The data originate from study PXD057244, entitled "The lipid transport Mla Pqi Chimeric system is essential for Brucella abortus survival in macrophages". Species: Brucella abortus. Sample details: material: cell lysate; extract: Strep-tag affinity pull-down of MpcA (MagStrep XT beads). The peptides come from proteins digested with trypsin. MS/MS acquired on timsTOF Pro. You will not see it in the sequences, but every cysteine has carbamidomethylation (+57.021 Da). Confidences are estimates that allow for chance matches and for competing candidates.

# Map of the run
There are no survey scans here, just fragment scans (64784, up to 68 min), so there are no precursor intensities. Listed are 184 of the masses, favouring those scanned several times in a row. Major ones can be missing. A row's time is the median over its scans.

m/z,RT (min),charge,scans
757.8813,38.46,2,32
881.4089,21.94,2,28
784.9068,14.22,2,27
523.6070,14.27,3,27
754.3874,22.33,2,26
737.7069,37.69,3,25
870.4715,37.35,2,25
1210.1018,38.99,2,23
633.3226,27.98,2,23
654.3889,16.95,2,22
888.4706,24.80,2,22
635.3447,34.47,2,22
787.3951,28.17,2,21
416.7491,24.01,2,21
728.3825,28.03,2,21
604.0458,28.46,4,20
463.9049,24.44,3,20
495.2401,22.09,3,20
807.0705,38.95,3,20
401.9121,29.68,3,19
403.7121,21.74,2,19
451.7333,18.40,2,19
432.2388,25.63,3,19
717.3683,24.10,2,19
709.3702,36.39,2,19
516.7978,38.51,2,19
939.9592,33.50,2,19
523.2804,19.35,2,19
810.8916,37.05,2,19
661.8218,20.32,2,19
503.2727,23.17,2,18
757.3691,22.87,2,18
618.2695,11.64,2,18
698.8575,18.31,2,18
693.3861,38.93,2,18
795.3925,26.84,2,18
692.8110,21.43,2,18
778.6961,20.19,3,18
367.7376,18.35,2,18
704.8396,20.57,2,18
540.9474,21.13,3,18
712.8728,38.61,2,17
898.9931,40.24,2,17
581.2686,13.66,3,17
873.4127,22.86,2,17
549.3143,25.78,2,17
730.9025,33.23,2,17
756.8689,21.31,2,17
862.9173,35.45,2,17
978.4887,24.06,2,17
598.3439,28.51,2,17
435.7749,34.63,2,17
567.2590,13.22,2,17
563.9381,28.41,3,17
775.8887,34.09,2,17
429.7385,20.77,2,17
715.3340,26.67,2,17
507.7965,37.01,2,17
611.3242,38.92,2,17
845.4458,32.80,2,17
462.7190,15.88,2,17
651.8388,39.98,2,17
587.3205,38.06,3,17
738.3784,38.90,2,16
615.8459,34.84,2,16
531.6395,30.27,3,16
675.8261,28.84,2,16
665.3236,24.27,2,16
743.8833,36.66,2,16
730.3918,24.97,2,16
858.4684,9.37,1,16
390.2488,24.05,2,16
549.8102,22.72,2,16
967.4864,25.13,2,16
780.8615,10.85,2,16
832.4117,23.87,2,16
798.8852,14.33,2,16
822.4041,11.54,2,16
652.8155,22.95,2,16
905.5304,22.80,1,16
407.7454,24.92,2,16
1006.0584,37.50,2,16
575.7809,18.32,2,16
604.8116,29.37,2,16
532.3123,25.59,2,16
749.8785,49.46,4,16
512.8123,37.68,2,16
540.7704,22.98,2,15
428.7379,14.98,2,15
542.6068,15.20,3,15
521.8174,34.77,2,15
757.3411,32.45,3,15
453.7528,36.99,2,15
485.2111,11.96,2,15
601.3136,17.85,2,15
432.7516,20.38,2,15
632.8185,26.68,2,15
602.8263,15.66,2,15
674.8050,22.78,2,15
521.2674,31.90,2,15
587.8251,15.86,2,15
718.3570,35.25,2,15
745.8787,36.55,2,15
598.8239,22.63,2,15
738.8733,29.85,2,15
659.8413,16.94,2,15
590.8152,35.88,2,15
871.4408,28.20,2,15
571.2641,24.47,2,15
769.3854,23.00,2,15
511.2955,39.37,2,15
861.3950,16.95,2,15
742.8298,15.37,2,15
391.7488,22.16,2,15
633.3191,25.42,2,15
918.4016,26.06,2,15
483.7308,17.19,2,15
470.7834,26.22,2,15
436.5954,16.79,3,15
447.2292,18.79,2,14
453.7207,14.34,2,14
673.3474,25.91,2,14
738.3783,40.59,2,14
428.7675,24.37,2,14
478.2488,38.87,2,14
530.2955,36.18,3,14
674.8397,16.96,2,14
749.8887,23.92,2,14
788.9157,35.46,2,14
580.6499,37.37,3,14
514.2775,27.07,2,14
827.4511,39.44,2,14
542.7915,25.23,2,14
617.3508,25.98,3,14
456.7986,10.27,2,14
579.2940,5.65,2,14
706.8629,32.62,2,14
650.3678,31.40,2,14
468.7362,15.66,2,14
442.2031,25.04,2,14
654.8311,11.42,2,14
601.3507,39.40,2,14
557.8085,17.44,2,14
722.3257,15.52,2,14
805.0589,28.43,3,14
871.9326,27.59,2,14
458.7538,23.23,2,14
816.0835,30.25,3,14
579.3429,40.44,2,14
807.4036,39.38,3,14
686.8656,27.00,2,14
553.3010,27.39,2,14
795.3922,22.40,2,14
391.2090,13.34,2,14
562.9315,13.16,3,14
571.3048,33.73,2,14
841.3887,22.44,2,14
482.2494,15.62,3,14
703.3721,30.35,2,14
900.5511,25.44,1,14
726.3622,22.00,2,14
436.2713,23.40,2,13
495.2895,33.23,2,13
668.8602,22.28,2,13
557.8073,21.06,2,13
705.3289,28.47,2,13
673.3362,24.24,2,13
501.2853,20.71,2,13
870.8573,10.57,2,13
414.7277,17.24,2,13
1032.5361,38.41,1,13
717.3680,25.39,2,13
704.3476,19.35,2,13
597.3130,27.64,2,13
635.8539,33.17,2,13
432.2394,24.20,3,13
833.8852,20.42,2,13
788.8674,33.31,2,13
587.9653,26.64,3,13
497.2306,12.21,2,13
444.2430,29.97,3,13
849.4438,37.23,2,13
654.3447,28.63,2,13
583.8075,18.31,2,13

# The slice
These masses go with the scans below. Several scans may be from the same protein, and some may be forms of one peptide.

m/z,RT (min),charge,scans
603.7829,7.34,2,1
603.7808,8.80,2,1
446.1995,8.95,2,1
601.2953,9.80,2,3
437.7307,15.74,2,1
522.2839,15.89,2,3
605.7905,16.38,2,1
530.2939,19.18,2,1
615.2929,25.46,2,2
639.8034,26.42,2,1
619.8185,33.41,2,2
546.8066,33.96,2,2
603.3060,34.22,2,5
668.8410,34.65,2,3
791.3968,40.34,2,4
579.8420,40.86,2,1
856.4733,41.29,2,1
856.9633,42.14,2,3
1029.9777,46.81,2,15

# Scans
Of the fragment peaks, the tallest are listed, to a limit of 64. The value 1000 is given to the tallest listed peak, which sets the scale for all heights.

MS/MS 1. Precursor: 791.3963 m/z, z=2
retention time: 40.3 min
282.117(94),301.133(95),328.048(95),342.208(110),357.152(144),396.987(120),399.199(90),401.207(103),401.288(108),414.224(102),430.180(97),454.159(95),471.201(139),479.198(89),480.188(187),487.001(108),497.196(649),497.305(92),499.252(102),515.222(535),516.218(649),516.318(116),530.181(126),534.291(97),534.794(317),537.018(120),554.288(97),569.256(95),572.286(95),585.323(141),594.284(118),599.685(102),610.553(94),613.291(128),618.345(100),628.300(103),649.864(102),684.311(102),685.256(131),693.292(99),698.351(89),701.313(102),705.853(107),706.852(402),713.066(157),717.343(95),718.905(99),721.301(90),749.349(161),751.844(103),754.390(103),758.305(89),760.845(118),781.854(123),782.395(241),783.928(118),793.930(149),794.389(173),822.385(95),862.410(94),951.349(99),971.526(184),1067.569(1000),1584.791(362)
What each peak is: 282.12 is b_4-18, 357.15 is internal-GGQN, 401.29 is y_3, 515.22 is b_6, 516.32 is y_4, 534.29 is y_9^2, 705.85 is y_12^2, 782.40 is precursor-18^2, 1067.57 is y_9
Candidate: GGGQNTPPDLEDILR 0.90
Protein: Protein HflK (hlfK, Q57CB1)

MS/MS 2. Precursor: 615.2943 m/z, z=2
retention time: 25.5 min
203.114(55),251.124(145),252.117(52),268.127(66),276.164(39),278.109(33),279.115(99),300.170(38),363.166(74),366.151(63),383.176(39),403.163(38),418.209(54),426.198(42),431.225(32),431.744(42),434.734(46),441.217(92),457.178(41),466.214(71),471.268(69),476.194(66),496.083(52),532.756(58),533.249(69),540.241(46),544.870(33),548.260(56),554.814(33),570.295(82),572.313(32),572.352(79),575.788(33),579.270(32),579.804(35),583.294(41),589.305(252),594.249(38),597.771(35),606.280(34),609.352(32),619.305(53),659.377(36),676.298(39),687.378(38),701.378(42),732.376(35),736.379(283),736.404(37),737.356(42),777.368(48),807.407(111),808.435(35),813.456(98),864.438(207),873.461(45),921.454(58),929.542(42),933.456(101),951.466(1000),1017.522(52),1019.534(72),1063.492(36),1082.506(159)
What each peak is: 251.12 is a_2, 276.16 is y_2, 279.12 is b_2, 363.17 is internal-SGAF, 366.15 is b_3, 476.19 is b_5-18, 532.76 is y_10-18^2, 533.25 is y_10-17^2, 589.31 is y_5, 606.28 is precursor-18^2, 736.38 is y_6, 807.41 is y_7, 864.44 is y_8, 933.46 is y_9-18, 951.47 is y_9, 1082.51 is y_10
Candidate: FMSGAFNQATR 0.99
Protein: HTH marR-type domain-containing protein (BruAb2_0549, Q578G8)
Further peaks fit a co-eluting peptide: LVGM[Oxidation]IQTPAQR (2+, m/z 615.34): 471.27 is y_4, 572.31 is y_5, 813.46 is y_7, 1017.52 is y_9

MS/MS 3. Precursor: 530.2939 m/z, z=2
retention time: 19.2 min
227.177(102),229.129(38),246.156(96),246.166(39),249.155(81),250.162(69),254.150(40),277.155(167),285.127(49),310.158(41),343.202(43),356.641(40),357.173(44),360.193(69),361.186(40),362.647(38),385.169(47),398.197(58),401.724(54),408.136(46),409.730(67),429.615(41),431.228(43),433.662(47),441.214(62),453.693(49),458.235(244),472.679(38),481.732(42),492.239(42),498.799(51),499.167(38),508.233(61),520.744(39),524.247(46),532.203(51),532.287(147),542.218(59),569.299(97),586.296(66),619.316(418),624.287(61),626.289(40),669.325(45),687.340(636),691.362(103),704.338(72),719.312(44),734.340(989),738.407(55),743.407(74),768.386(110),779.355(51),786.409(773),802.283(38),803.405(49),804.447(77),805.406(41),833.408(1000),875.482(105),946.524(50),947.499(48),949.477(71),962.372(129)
What each peak is: 227.18 is b_2, 229.13 is y_2-17, 246.16 is y_2, 310.16 is y_6^2, 360.19 is y_3, 431.23 is y_4, 532.29 is y_5, 619.32 is y_6, 734.34 is y_7, 833.41 is y_8
Candidate: LLVDSTANAR 0.99
Protein: HTH marR-type domain-containing protein (BruAb2_0549, Q578G8)

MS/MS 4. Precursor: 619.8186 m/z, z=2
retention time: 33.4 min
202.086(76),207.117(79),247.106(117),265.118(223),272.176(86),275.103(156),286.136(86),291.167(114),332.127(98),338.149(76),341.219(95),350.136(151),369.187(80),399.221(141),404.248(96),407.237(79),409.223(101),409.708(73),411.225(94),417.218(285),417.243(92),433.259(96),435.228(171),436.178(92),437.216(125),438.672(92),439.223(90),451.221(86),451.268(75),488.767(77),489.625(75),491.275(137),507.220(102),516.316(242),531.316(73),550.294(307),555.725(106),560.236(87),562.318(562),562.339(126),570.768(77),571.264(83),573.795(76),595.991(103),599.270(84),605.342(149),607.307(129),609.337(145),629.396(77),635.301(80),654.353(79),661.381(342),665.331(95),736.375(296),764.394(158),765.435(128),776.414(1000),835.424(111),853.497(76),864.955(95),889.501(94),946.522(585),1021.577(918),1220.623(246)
What each peak is: 265.12 is a_2, 275.10 is b_2-18, 291.17 is y_3, 332.13 is b_3-18, 350.14 is b_3, 399.22 is internal-IDVA, 404.25 is y_4, 491.28 is y_5, 560.24 is b_5-18, 562.32 is y_6, 661.38 is y_7, 776.41 is y_8, 889.50 is y_9, 946.52 is y_10
Candidate: EYGIDVASISGK 0.99
Protein: DNA-binding transcriptional regulator NtrC (BruAb2_0082, Q57A01)
Further peaks fit a co-eluting peptide: AHEVIDAVPASHIVLER (3+, m/z 619.34): 338.15 is b_3, 417.24 is y_3, 437.22 is b_4, 516.32 is y_4, 629.40 is y_5, 1021.58 is y_9

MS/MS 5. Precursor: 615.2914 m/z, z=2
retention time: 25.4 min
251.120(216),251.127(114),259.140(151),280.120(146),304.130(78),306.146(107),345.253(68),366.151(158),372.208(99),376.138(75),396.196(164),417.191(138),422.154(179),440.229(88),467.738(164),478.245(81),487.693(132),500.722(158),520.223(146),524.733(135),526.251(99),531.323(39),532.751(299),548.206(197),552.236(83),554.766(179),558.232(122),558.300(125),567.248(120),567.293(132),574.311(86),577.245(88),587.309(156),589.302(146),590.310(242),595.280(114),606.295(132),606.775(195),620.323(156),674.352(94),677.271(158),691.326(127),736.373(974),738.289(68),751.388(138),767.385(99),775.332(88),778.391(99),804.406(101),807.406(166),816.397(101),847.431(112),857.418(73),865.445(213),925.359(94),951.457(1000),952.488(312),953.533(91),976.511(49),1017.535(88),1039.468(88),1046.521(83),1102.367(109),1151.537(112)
Same precursor as scan 2 and at about the same time. Shared peaks include scan 2's b_3, y_5, y_6, y_7 and y_9.
What each peak is: 251.12 is a_2, 259.14 is y_2-17, 366.15 is b_3, 532.75 is y_10-18^2, 589.30 is y_5, 606.78 is precursor-17^2, 736.37 is y_6, 738.29 is b_7-17, 807.41 is y_7, 951.46 is y_9
Candidate: FMSGAFNQATR 0.99
Protein: HTH marR-type domain-containing protein (BruAb2_0549, Q578G8)

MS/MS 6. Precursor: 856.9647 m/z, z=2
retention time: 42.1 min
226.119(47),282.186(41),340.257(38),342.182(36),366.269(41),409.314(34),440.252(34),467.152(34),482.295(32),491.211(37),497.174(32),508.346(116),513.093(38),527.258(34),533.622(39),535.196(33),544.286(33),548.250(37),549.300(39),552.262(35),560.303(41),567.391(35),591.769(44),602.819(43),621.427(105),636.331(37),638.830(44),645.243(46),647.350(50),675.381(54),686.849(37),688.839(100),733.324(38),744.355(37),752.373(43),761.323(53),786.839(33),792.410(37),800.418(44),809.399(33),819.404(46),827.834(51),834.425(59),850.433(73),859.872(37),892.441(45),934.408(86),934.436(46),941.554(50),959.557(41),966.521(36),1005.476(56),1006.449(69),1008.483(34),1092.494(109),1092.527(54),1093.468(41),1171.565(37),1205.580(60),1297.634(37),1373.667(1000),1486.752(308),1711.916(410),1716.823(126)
What each peak is: 340.26 is b_3, 440.25 is internal-PALSA, 508.35 is b_5, 621.43 is b_6, 647.35 is y_6, 744.36 is y_7-18, 800.42 is y_16^2, 819.40 is y_8, 934.44 is y_9, 1005.48 is y_10, 1092.49 is y_11, 1205.58 is y_12, 1373.67 is y_14, 1486.75 is y_15
Candidate: LLLPALSAN[Deamidated]GDSNALSR 0.99
Protein: HPr kinase/phosphorylase C-terminal domain-containing protein (BruAb1_2067, Q57AG7)

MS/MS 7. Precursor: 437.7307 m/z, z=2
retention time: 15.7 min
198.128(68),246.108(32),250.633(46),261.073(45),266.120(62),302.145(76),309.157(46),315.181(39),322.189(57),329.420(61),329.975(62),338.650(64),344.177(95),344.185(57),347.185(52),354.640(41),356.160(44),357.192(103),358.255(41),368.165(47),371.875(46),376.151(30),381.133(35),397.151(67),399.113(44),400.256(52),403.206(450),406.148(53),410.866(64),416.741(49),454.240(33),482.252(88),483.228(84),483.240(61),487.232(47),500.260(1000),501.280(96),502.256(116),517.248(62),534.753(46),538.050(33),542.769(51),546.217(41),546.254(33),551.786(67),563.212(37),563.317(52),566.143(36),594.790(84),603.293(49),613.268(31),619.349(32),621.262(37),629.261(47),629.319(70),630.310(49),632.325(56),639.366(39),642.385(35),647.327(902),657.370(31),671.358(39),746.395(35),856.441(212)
What each peak is: 250.63 is y_6^2, 357.19 is b_3-18, 403.21 is y_5, 483.23 is y_6-17, 500.26 is y_6, 647.33 is y_7, 746.40 is y_8
Candidate: QVFPGGGGR 0.99
Protein: Protein HflK (hlfK, Q57CB1)

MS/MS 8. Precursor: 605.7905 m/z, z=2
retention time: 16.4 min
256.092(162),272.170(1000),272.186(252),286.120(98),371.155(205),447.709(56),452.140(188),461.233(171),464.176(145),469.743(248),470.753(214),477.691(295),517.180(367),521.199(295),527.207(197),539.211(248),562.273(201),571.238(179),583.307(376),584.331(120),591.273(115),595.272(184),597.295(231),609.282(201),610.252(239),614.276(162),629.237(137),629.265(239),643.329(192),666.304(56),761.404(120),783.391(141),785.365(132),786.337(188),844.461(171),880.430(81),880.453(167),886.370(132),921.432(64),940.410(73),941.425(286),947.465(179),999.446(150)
What each peak is: 256.09 is b_3-18, 272.17 is y_2, 539.21 is b_6-18, 610.25 is b_7-18, 783.39 is y_7, 880.45 is y_8
Candidate: TGDGPEAPVDPR 0.75
Protein: HTH marR-type domain-containing protein (BruAb2_0549, Q578G8), if the peptide is right

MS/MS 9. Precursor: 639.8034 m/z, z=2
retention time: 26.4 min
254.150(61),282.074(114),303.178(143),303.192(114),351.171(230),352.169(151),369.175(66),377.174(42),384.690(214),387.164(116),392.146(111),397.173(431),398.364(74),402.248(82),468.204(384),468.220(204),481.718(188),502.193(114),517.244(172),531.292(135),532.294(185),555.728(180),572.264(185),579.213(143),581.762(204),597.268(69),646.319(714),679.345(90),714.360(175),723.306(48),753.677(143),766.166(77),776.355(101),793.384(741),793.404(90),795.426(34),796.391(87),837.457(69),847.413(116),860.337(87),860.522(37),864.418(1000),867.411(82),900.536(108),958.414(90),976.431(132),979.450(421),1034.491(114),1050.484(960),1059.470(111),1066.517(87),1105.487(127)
What each peak is: 303.18 is y_2, 392.15 is internal-FDE, 397.17 is b_4-18, 402.25 is y_3, 468.20 is b_5-18, 481.72 is y_8-17^2, 531.29 is y_4, 646.32 is y_5, 776.36 is y_6-17, 793.38 is y_6, 864.42 is y_7, 958.41 is b_9-18, 976.43 is b_9, 979.45 is y_8, 1050.48 is y_9
Candidate: EVADAFDEVQR 0.99
Protein: Protein HflK (hlfK, Q57CB1)

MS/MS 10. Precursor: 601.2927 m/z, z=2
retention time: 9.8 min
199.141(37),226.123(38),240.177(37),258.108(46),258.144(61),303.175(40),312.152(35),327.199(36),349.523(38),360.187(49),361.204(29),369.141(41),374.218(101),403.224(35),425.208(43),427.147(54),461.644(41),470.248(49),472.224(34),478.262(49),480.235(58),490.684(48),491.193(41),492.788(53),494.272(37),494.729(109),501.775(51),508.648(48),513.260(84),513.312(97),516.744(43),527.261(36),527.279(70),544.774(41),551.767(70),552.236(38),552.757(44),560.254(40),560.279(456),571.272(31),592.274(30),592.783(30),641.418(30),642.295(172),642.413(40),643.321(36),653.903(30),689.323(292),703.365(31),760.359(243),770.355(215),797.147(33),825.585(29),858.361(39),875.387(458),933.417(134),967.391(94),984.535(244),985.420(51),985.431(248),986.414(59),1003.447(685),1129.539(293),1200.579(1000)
What each peak is: 199.14 is b_2, 258.11 is internal-AEG, 303.18 is y_2, 327.20 is b_3, 374.22 is y_3, 425.21 is b_4-17, 513.26 is b_5, 551.77 is y_10^2, 560.28 is y_5, 592.78 is precursor-17^2, 689.32 is y_6, 760.36 is y_7, 858.36 is y_8-17, 875.39 is y_8, 985.43 is y_9-18, 986.41 is y_9-17, 1003.45 is y_9
Candidate: VVQDAEGEAQR 0.99
Protein: Protein HflK (hlfK, Q57CB1)
Further peaks fit a co-eluting peptide: APVYQDGSAHR (2+, m/z 600.79): 470.25 is y_4, 642.30 is y_6, 770.36 is y_7, 933.42 is y_8, 1129.54 is y_10

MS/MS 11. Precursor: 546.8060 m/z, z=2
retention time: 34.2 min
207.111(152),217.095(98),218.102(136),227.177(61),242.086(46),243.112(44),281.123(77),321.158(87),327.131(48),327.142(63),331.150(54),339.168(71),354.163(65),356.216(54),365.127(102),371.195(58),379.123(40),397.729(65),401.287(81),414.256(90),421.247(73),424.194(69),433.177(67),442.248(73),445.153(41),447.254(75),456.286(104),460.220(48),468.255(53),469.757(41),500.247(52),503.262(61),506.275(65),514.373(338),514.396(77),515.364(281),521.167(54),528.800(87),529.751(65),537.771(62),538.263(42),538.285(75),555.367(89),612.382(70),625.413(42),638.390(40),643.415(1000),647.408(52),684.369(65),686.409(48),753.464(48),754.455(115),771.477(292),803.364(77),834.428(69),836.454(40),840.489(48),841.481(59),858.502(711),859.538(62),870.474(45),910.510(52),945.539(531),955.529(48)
What each peak is: no assignments
Candidate: no confident match

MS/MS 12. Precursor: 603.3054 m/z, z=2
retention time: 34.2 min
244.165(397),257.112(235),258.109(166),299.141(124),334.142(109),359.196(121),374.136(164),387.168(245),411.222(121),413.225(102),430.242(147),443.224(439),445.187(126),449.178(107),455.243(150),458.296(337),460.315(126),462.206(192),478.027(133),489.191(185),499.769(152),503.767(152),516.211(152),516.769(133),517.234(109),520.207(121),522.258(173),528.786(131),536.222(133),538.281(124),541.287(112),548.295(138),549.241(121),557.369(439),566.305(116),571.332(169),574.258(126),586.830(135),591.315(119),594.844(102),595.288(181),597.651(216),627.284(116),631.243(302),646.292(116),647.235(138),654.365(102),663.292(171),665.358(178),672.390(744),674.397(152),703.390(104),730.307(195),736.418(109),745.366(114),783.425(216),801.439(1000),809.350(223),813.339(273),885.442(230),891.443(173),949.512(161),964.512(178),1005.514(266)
What each peak is: 244.17 is y_2, 258.11 is b_3, 334.14 is internal-GFE, 387.17 is b_4-18, 458.30 is y_4, 516.21 is b_5-18, 557.37 is y_5, 631.24 is b_6-18, 672.39 is y_6, 730.31 is b_7-18, 783.43 is y_7-18, 801.44 is y_7, 1005.51 is y_9
Candidate: EAGFEDVTLPK 0.99
Protein: HTH marR-type domain-containing protein (BruAb2_0549, Q578G8)

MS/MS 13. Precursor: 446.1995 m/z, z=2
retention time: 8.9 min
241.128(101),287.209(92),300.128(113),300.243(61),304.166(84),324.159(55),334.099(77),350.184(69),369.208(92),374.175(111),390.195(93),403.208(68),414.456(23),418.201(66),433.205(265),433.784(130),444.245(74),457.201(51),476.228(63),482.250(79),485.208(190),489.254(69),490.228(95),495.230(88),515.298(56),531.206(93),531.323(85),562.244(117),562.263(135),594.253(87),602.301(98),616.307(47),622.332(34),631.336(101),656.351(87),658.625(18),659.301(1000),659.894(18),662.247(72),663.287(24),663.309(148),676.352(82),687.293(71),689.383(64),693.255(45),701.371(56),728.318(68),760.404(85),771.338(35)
What each peak is: 304.17 is y_2, 433.21 is y_3, 562.24 is y_4, 659.30 is y_5
Candidate: MTPEEER 0.95
Protein: HPr kinase/phosphorylase C-terminal domain-containing protein (BruAb1_2067, Q57AG7)

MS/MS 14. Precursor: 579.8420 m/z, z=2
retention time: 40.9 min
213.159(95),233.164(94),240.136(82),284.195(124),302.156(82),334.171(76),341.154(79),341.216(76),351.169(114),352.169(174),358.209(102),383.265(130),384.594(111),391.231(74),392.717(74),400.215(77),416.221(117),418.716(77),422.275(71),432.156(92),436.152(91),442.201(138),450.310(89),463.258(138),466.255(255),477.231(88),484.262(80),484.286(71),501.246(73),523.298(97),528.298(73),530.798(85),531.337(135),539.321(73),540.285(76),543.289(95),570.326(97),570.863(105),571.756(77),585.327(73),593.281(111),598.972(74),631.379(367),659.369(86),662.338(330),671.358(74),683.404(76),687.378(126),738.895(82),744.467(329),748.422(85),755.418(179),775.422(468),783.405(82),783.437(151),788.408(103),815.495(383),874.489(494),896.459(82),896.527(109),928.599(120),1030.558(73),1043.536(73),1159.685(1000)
What each peak is: 400.22 is y_3-17, 528.30 is b_5, 631.38 is y_5, 744.47 is y_6, 815.50 is y_7, 928.60 is y_8
Candidate: TELALTLIER 0.85
Protein: HPr kinase/phosphorylase C-terminal domain-containing protein (BruAb1_2067, Q57AG7)
Further peaks fit a co-eluting peptide: LGLVLSEIGEK (2+, m/z 579.34): 383.27 is b_4, 662.34 is y_6, 775.42 is y_7, 874.49 is y_8

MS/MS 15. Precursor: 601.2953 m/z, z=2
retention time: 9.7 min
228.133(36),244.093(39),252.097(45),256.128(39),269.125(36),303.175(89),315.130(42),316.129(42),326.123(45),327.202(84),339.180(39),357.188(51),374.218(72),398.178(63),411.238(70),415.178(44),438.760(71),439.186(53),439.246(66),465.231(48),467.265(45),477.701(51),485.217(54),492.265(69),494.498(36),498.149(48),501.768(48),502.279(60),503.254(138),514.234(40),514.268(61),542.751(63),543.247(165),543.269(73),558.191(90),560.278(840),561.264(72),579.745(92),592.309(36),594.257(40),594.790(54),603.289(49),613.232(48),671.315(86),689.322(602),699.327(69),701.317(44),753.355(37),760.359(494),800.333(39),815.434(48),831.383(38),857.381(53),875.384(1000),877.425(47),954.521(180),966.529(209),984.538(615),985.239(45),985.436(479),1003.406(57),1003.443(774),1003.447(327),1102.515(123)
The same precursor as scan 10 and at about the same time. Recurring here: that scan's b_3, y_2, y_3, y_5, y_6, y_7, y_8 and y_9.
What each peak is: 228.13 is internal-VQ, 244.09 is internal-QD, 303.18 is y_2, 315.13 is internal-QDA, 327.20 is b_3, 357.19 is y_3-17, 374.22 is y_3, 503.25 is y_4, 542.75 is y_10-18^2, 543.25 is y_5-17, 560.28 is y_5, 671.32 is y_6-18, 689.32 is y_6, 699.33 is b_7, 760.36 is y_7, 857.38 is y_8-18, 875.38 is y_8, 985.44 is y_9-18, 1003.44 is y_9, 1102.52 is y_10
Candidate: VVQDAEGEAQR 0.99
Protein: Protein HflK (hlfK, Q57CB1)

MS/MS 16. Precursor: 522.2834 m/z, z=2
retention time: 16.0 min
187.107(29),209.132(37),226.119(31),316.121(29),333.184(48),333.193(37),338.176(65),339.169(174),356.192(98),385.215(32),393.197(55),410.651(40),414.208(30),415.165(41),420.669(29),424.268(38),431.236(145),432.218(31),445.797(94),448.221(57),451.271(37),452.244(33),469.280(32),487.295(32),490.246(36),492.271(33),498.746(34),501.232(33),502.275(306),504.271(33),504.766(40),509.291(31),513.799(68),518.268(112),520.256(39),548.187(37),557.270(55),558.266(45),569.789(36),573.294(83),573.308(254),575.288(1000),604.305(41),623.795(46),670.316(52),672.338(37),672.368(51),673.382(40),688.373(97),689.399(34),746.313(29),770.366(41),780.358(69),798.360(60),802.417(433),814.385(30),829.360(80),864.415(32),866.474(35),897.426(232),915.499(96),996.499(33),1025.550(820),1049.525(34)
What each peak is: 333.18 is y_3, 339.17 is b_3-17, 356.19 is b_3, 393.20 is y_8-17^2, 469.28 is b_4, 518.27 is y_5, 558.27 is y_6-17, 575.29 is y_6, 688.37 is y_7, 802.42 is y_8, 915.50 is y_9
Candidate: QINIGGQGTR 0.99
Protein: Protein HflK (hlfK, Q57CB1)

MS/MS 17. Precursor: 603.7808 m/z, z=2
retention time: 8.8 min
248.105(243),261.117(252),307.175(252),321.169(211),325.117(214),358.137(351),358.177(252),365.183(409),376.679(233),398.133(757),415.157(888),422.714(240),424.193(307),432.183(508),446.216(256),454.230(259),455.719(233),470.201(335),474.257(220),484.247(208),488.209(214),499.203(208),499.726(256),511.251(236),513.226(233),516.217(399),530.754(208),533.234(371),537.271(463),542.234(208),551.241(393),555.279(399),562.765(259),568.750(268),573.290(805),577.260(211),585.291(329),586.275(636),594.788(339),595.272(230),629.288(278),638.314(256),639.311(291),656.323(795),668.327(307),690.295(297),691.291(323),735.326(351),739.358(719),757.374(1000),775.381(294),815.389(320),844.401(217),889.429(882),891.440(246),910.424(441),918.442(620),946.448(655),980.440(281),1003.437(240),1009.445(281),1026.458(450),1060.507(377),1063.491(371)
What each peak is: 261.12 is y_2, 358.14 is y_4-17, 415.16 is y_5-17, 432.18 is y_5, 454.23 is b_5-18, 533.23 is y_6, 555.28 is b_6-18, 573.29 is b_6, 594.79 is precursor-18^2, 595.27 is precursor-17^2, 656.32 is b_7-18, 735.33 is y_8, 757.37 is b_8-18, 775.38 is b_8, 889.43 is b_10, 946.45 is b_11, 1060.51 is b_12
Candidate: APTTTTTTGGGNQ 0.99
Protein: Protein HflK (hlfK, Q57CB1)

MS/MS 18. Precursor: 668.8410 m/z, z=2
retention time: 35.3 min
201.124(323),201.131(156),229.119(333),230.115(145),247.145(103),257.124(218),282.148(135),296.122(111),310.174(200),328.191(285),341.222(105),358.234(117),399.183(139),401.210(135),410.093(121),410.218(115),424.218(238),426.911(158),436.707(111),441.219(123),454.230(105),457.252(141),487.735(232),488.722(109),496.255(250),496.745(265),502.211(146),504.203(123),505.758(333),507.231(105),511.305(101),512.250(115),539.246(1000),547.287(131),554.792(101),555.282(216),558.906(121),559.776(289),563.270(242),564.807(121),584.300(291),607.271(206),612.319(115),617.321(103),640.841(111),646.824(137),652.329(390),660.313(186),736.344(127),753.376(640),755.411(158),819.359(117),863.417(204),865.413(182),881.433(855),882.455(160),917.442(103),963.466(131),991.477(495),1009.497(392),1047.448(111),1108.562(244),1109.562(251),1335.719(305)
What each peak is: 201.12 is a_2, 229.12 is b_2, 230.12 is internal-QT, 257.12 is internal-QQ, 310.17 is y_2, 328.19 is b_3, 424.22 is y_3, 441.22 is y_7^2, 496.26 is y_8-18^2, 496.75 is y_8-17^2, 539.25 is y_4, 554.79 is y_9^2, 584.30 is b_5, 652.33 is y_5, 736.34 is y_6-17, 753.38 is y_6, 863.42 is y_7-18, 881.43 is y_7, 991.48 is y_8-18, 1009.50 is y_8, 1108.56 is y_9, 1109.56 is y_9 M+1
Candidate: DIVQQTLDNYK 0.99
Protein: Protein HflK (hlfK, Q57CB1)

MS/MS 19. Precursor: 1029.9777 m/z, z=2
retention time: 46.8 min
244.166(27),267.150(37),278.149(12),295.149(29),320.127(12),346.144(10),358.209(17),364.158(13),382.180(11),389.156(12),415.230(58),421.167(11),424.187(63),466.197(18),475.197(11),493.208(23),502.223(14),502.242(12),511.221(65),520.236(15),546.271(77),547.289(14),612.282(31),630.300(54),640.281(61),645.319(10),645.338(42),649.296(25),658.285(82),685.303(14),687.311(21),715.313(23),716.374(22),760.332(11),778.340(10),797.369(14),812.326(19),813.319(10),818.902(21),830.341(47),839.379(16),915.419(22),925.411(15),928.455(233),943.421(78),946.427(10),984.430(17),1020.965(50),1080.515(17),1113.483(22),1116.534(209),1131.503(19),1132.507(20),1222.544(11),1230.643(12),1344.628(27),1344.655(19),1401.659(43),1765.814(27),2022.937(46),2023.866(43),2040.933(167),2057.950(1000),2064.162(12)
What each peak is: no assignments
Candidate: no peptide assigned

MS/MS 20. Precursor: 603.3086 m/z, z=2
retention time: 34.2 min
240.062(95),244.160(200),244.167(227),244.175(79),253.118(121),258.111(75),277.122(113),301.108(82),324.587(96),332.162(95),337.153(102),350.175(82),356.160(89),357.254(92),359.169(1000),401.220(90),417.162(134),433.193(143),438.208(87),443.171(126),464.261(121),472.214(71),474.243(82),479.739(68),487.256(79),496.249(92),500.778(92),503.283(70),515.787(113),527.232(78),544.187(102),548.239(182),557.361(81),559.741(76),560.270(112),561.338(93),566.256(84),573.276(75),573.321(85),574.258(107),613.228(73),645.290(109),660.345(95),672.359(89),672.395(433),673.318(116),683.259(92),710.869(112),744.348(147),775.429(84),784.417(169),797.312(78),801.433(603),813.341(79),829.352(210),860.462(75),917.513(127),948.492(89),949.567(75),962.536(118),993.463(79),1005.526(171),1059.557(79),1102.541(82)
The same precursor as scan 12 and at about the same time. The peaks in common include scan 12's b_3, y_2, y_5, y_6, y_7 and y_9.
What each peak is: 244.17 is y_2, 258.11 is b_3, 357.25 is y_3, 401.22 is y_7^2, 557.36 is y_5, 672.40 is y_6, 784.42 is y_7-17, 801.43 is y_7, 948.49 is y_8, 1005.53 is y_9
Candidate: EAGFEDVTLPK 0.99
Protein: HTH marR-type domain-containing protein (BruAb2_0549, Q578G8)

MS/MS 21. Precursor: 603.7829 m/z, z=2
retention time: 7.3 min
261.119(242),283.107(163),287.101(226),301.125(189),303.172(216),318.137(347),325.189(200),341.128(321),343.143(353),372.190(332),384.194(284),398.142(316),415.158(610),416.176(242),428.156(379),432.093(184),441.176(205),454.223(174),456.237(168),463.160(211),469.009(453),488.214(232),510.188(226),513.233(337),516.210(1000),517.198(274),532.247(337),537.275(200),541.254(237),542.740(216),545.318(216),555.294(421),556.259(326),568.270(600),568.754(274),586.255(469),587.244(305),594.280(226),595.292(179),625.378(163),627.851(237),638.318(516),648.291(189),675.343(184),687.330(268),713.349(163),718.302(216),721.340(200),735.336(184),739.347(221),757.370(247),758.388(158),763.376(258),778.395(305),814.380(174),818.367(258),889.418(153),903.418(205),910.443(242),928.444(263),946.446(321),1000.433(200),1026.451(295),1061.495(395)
Same precursor as scan 17. The peaks in common include that scan's b_10, b_11, y_2 and y_8.
What each peak is: 261.12 is y_2, 318.14 is y_3, 415.16 is y_5-17, 454.22 is b_5-18, 516.21 is y_6-17, 718.30 is y_8-17, 735.34 is y_8, 757.37 is b_8-18, 814.38 is b_9-18, 818.37 is y_9-18, 889.42 is b_10, 928.44 is b_11-18, 946.45 is b_11
Candidate: APTTTTTTGGGNQ 0.90
Protein: Protein HflK (hlfK, Q57CB1)

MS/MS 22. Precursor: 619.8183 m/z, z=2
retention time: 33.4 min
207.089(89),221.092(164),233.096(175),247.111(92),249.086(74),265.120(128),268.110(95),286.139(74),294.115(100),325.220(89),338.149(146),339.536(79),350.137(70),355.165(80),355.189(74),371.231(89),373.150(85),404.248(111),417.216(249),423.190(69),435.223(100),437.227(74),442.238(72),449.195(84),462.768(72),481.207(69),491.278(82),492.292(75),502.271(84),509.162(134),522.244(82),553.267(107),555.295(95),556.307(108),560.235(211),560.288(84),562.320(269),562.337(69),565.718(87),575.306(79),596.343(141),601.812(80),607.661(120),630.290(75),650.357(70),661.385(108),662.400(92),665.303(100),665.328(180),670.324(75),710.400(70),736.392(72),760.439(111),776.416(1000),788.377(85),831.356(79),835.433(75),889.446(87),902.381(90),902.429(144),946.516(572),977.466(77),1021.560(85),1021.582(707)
The same precursor as scan 4 and at about the same time. Shared peaks include scan 4's b_3, y_4, y_5, y_6, y_7, y_8 and y_10.
What each peak is: 265.12 is a_2, 286.14 is internal-GID, 350.14 is b_3, 404.25 is y_4, 491.28 is y_5, 555.30 is y_11^2, 560.24 is b_5-18, 562.32 is y_6, 661.39 is y_7, 776.42 is y_8, 946.52 is y_10
Candidate: EYGIDVASISGK 0.99
Protein: DNA-binding transcriptional regulator NtrC (BruAb2_0082, Q57A01)

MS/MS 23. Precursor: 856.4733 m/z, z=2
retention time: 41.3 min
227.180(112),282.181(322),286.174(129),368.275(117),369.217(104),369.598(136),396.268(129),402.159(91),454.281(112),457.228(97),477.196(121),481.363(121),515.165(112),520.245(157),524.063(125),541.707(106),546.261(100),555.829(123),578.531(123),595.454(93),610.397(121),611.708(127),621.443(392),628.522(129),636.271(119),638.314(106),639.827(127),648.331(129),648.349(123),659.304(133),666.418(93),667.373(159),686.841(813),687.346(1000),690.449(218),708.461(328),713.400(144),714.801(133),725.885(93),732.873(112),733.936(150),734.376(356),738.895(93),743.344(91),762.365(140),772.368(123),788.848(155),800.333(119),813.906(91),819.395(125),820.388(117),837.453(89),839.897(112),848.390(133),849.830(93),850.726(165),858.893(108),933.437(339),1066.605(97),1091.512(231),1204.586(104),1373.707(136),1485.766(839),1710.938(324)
Relative to scan 6, this peptide measures about 0.98 Da lighter. The peaks in common include scan 6's y_8. Moved by the same mass: that scan's y_9 to 933.44, y_11 to 1091.51, y_12 to 1204.59, y_15 to 1485.77.
What each peak is: 227.18 is b_2, 282.18 is internal-LPA, 546.26 is y_11^2, 621.44 is b_6, 638.31 is y_13^2, 686.84 is y_14^2, 687.35 is y_14^2 M+1, 690.45 is b_7-18, 708.46 is b_7, 734.38 is y_15-18^2, 762.37 is y_7, 819.40 is y_8, 933.44 is y_9, 1091.51 is y_11, 1204.59 is y_12, 1485.77 is y_15
Candidate: LLLPALSANGDSNALSR 0.99
Protein: HPr kinase/phosphorylase C-terminal domain-containing protein (BruAb1_2067, Q57AG7)

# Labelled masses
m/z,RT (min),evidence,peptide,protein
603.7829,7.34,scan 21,APTTTTTTGGGNQ,hlfK
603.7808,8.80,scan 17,APTTTTTTGGGNQ,hlfK
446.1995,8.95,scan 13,MTPEEER,HPr kinase/phosphorylase C-terminal domain-containing protein (Q57AG7)
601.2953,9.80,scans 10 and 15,VVQDAEGEAQR,hlfK
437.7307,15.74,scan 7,QVFPGGGGR,hlfK
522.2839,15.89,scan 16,QINIGGQGTR,hlfK
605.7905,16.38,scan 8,TGDGPEAPVDPR (uncertain),"HTH marR-type domain-containing protein (Q578G8), if the peptide is right"
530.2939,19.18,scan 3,LLVDSTANAR,HTH marR-type domain-containing protein (Q578G8)
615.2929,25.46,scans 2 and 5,FMSGAFNQATR,HTH marR-type domain-containing protein (Q578G8)
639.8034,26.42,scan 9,EVADAFDEVQR,hlfK
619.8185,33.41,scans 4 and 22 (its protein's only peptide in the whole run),EYGIDVASISGK,DNA-binding transcriptional regulator NtrC (Q57A01) (rests on one peptide)
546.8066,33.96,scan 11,unknown,-
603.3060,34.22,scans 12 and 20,EAGFEDVTLPK,HTH marR-type domain-containing protein (Q578G8)
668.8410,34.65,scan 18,DIVQQTLDNYK,hlfK
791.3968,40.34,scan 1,GGGQNTPPDLEDILR,hlfK
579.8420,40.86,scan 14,TELALTLIER,HPr kinase/phosphorylase C-terminal domain-containing protein (Q57AG7)
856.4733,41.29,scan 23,LLLPALSANGDSNALSR,HPr kinase/phosphorylase C-terminal domain-containing protein (Q57AG7)
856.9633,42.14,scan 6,LLLPALSAN[Deamidated]GDSNALSR,HPr kinase/phosphorylase C-terminal domain-containing protein (Q57AG7)
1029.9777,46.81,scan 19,unknown,-

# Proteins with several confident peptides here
- Scans 1, 7, 9, 10, 15, 16, 17, 18 and 21: 7 peptides of Protein HflK (hlfK, Q57CB1). These scans cover residues 37-51, 59-67, 136-145, 221-231, 249-259, 300-310 and 372-384 of its 384 residues.
- Scans 2, 3, 5, 12 and 20: 3 peptides of HTH marR-type domain-containing protein (BruAb2_0549, Q578G8). These scans cover residues 16-26, 160-169 and 184-194 of its 199 residues. Scan 8 may belong here too.
- Scans 6, 13, 14 and 23: 3 peptides of HPr kinase/phosphorylase C-terminal domain-containing protein (BruAb1_2067, Q57AG7). These scans cover residues 1-7, 33-42 and 128-144 of its 159 residues.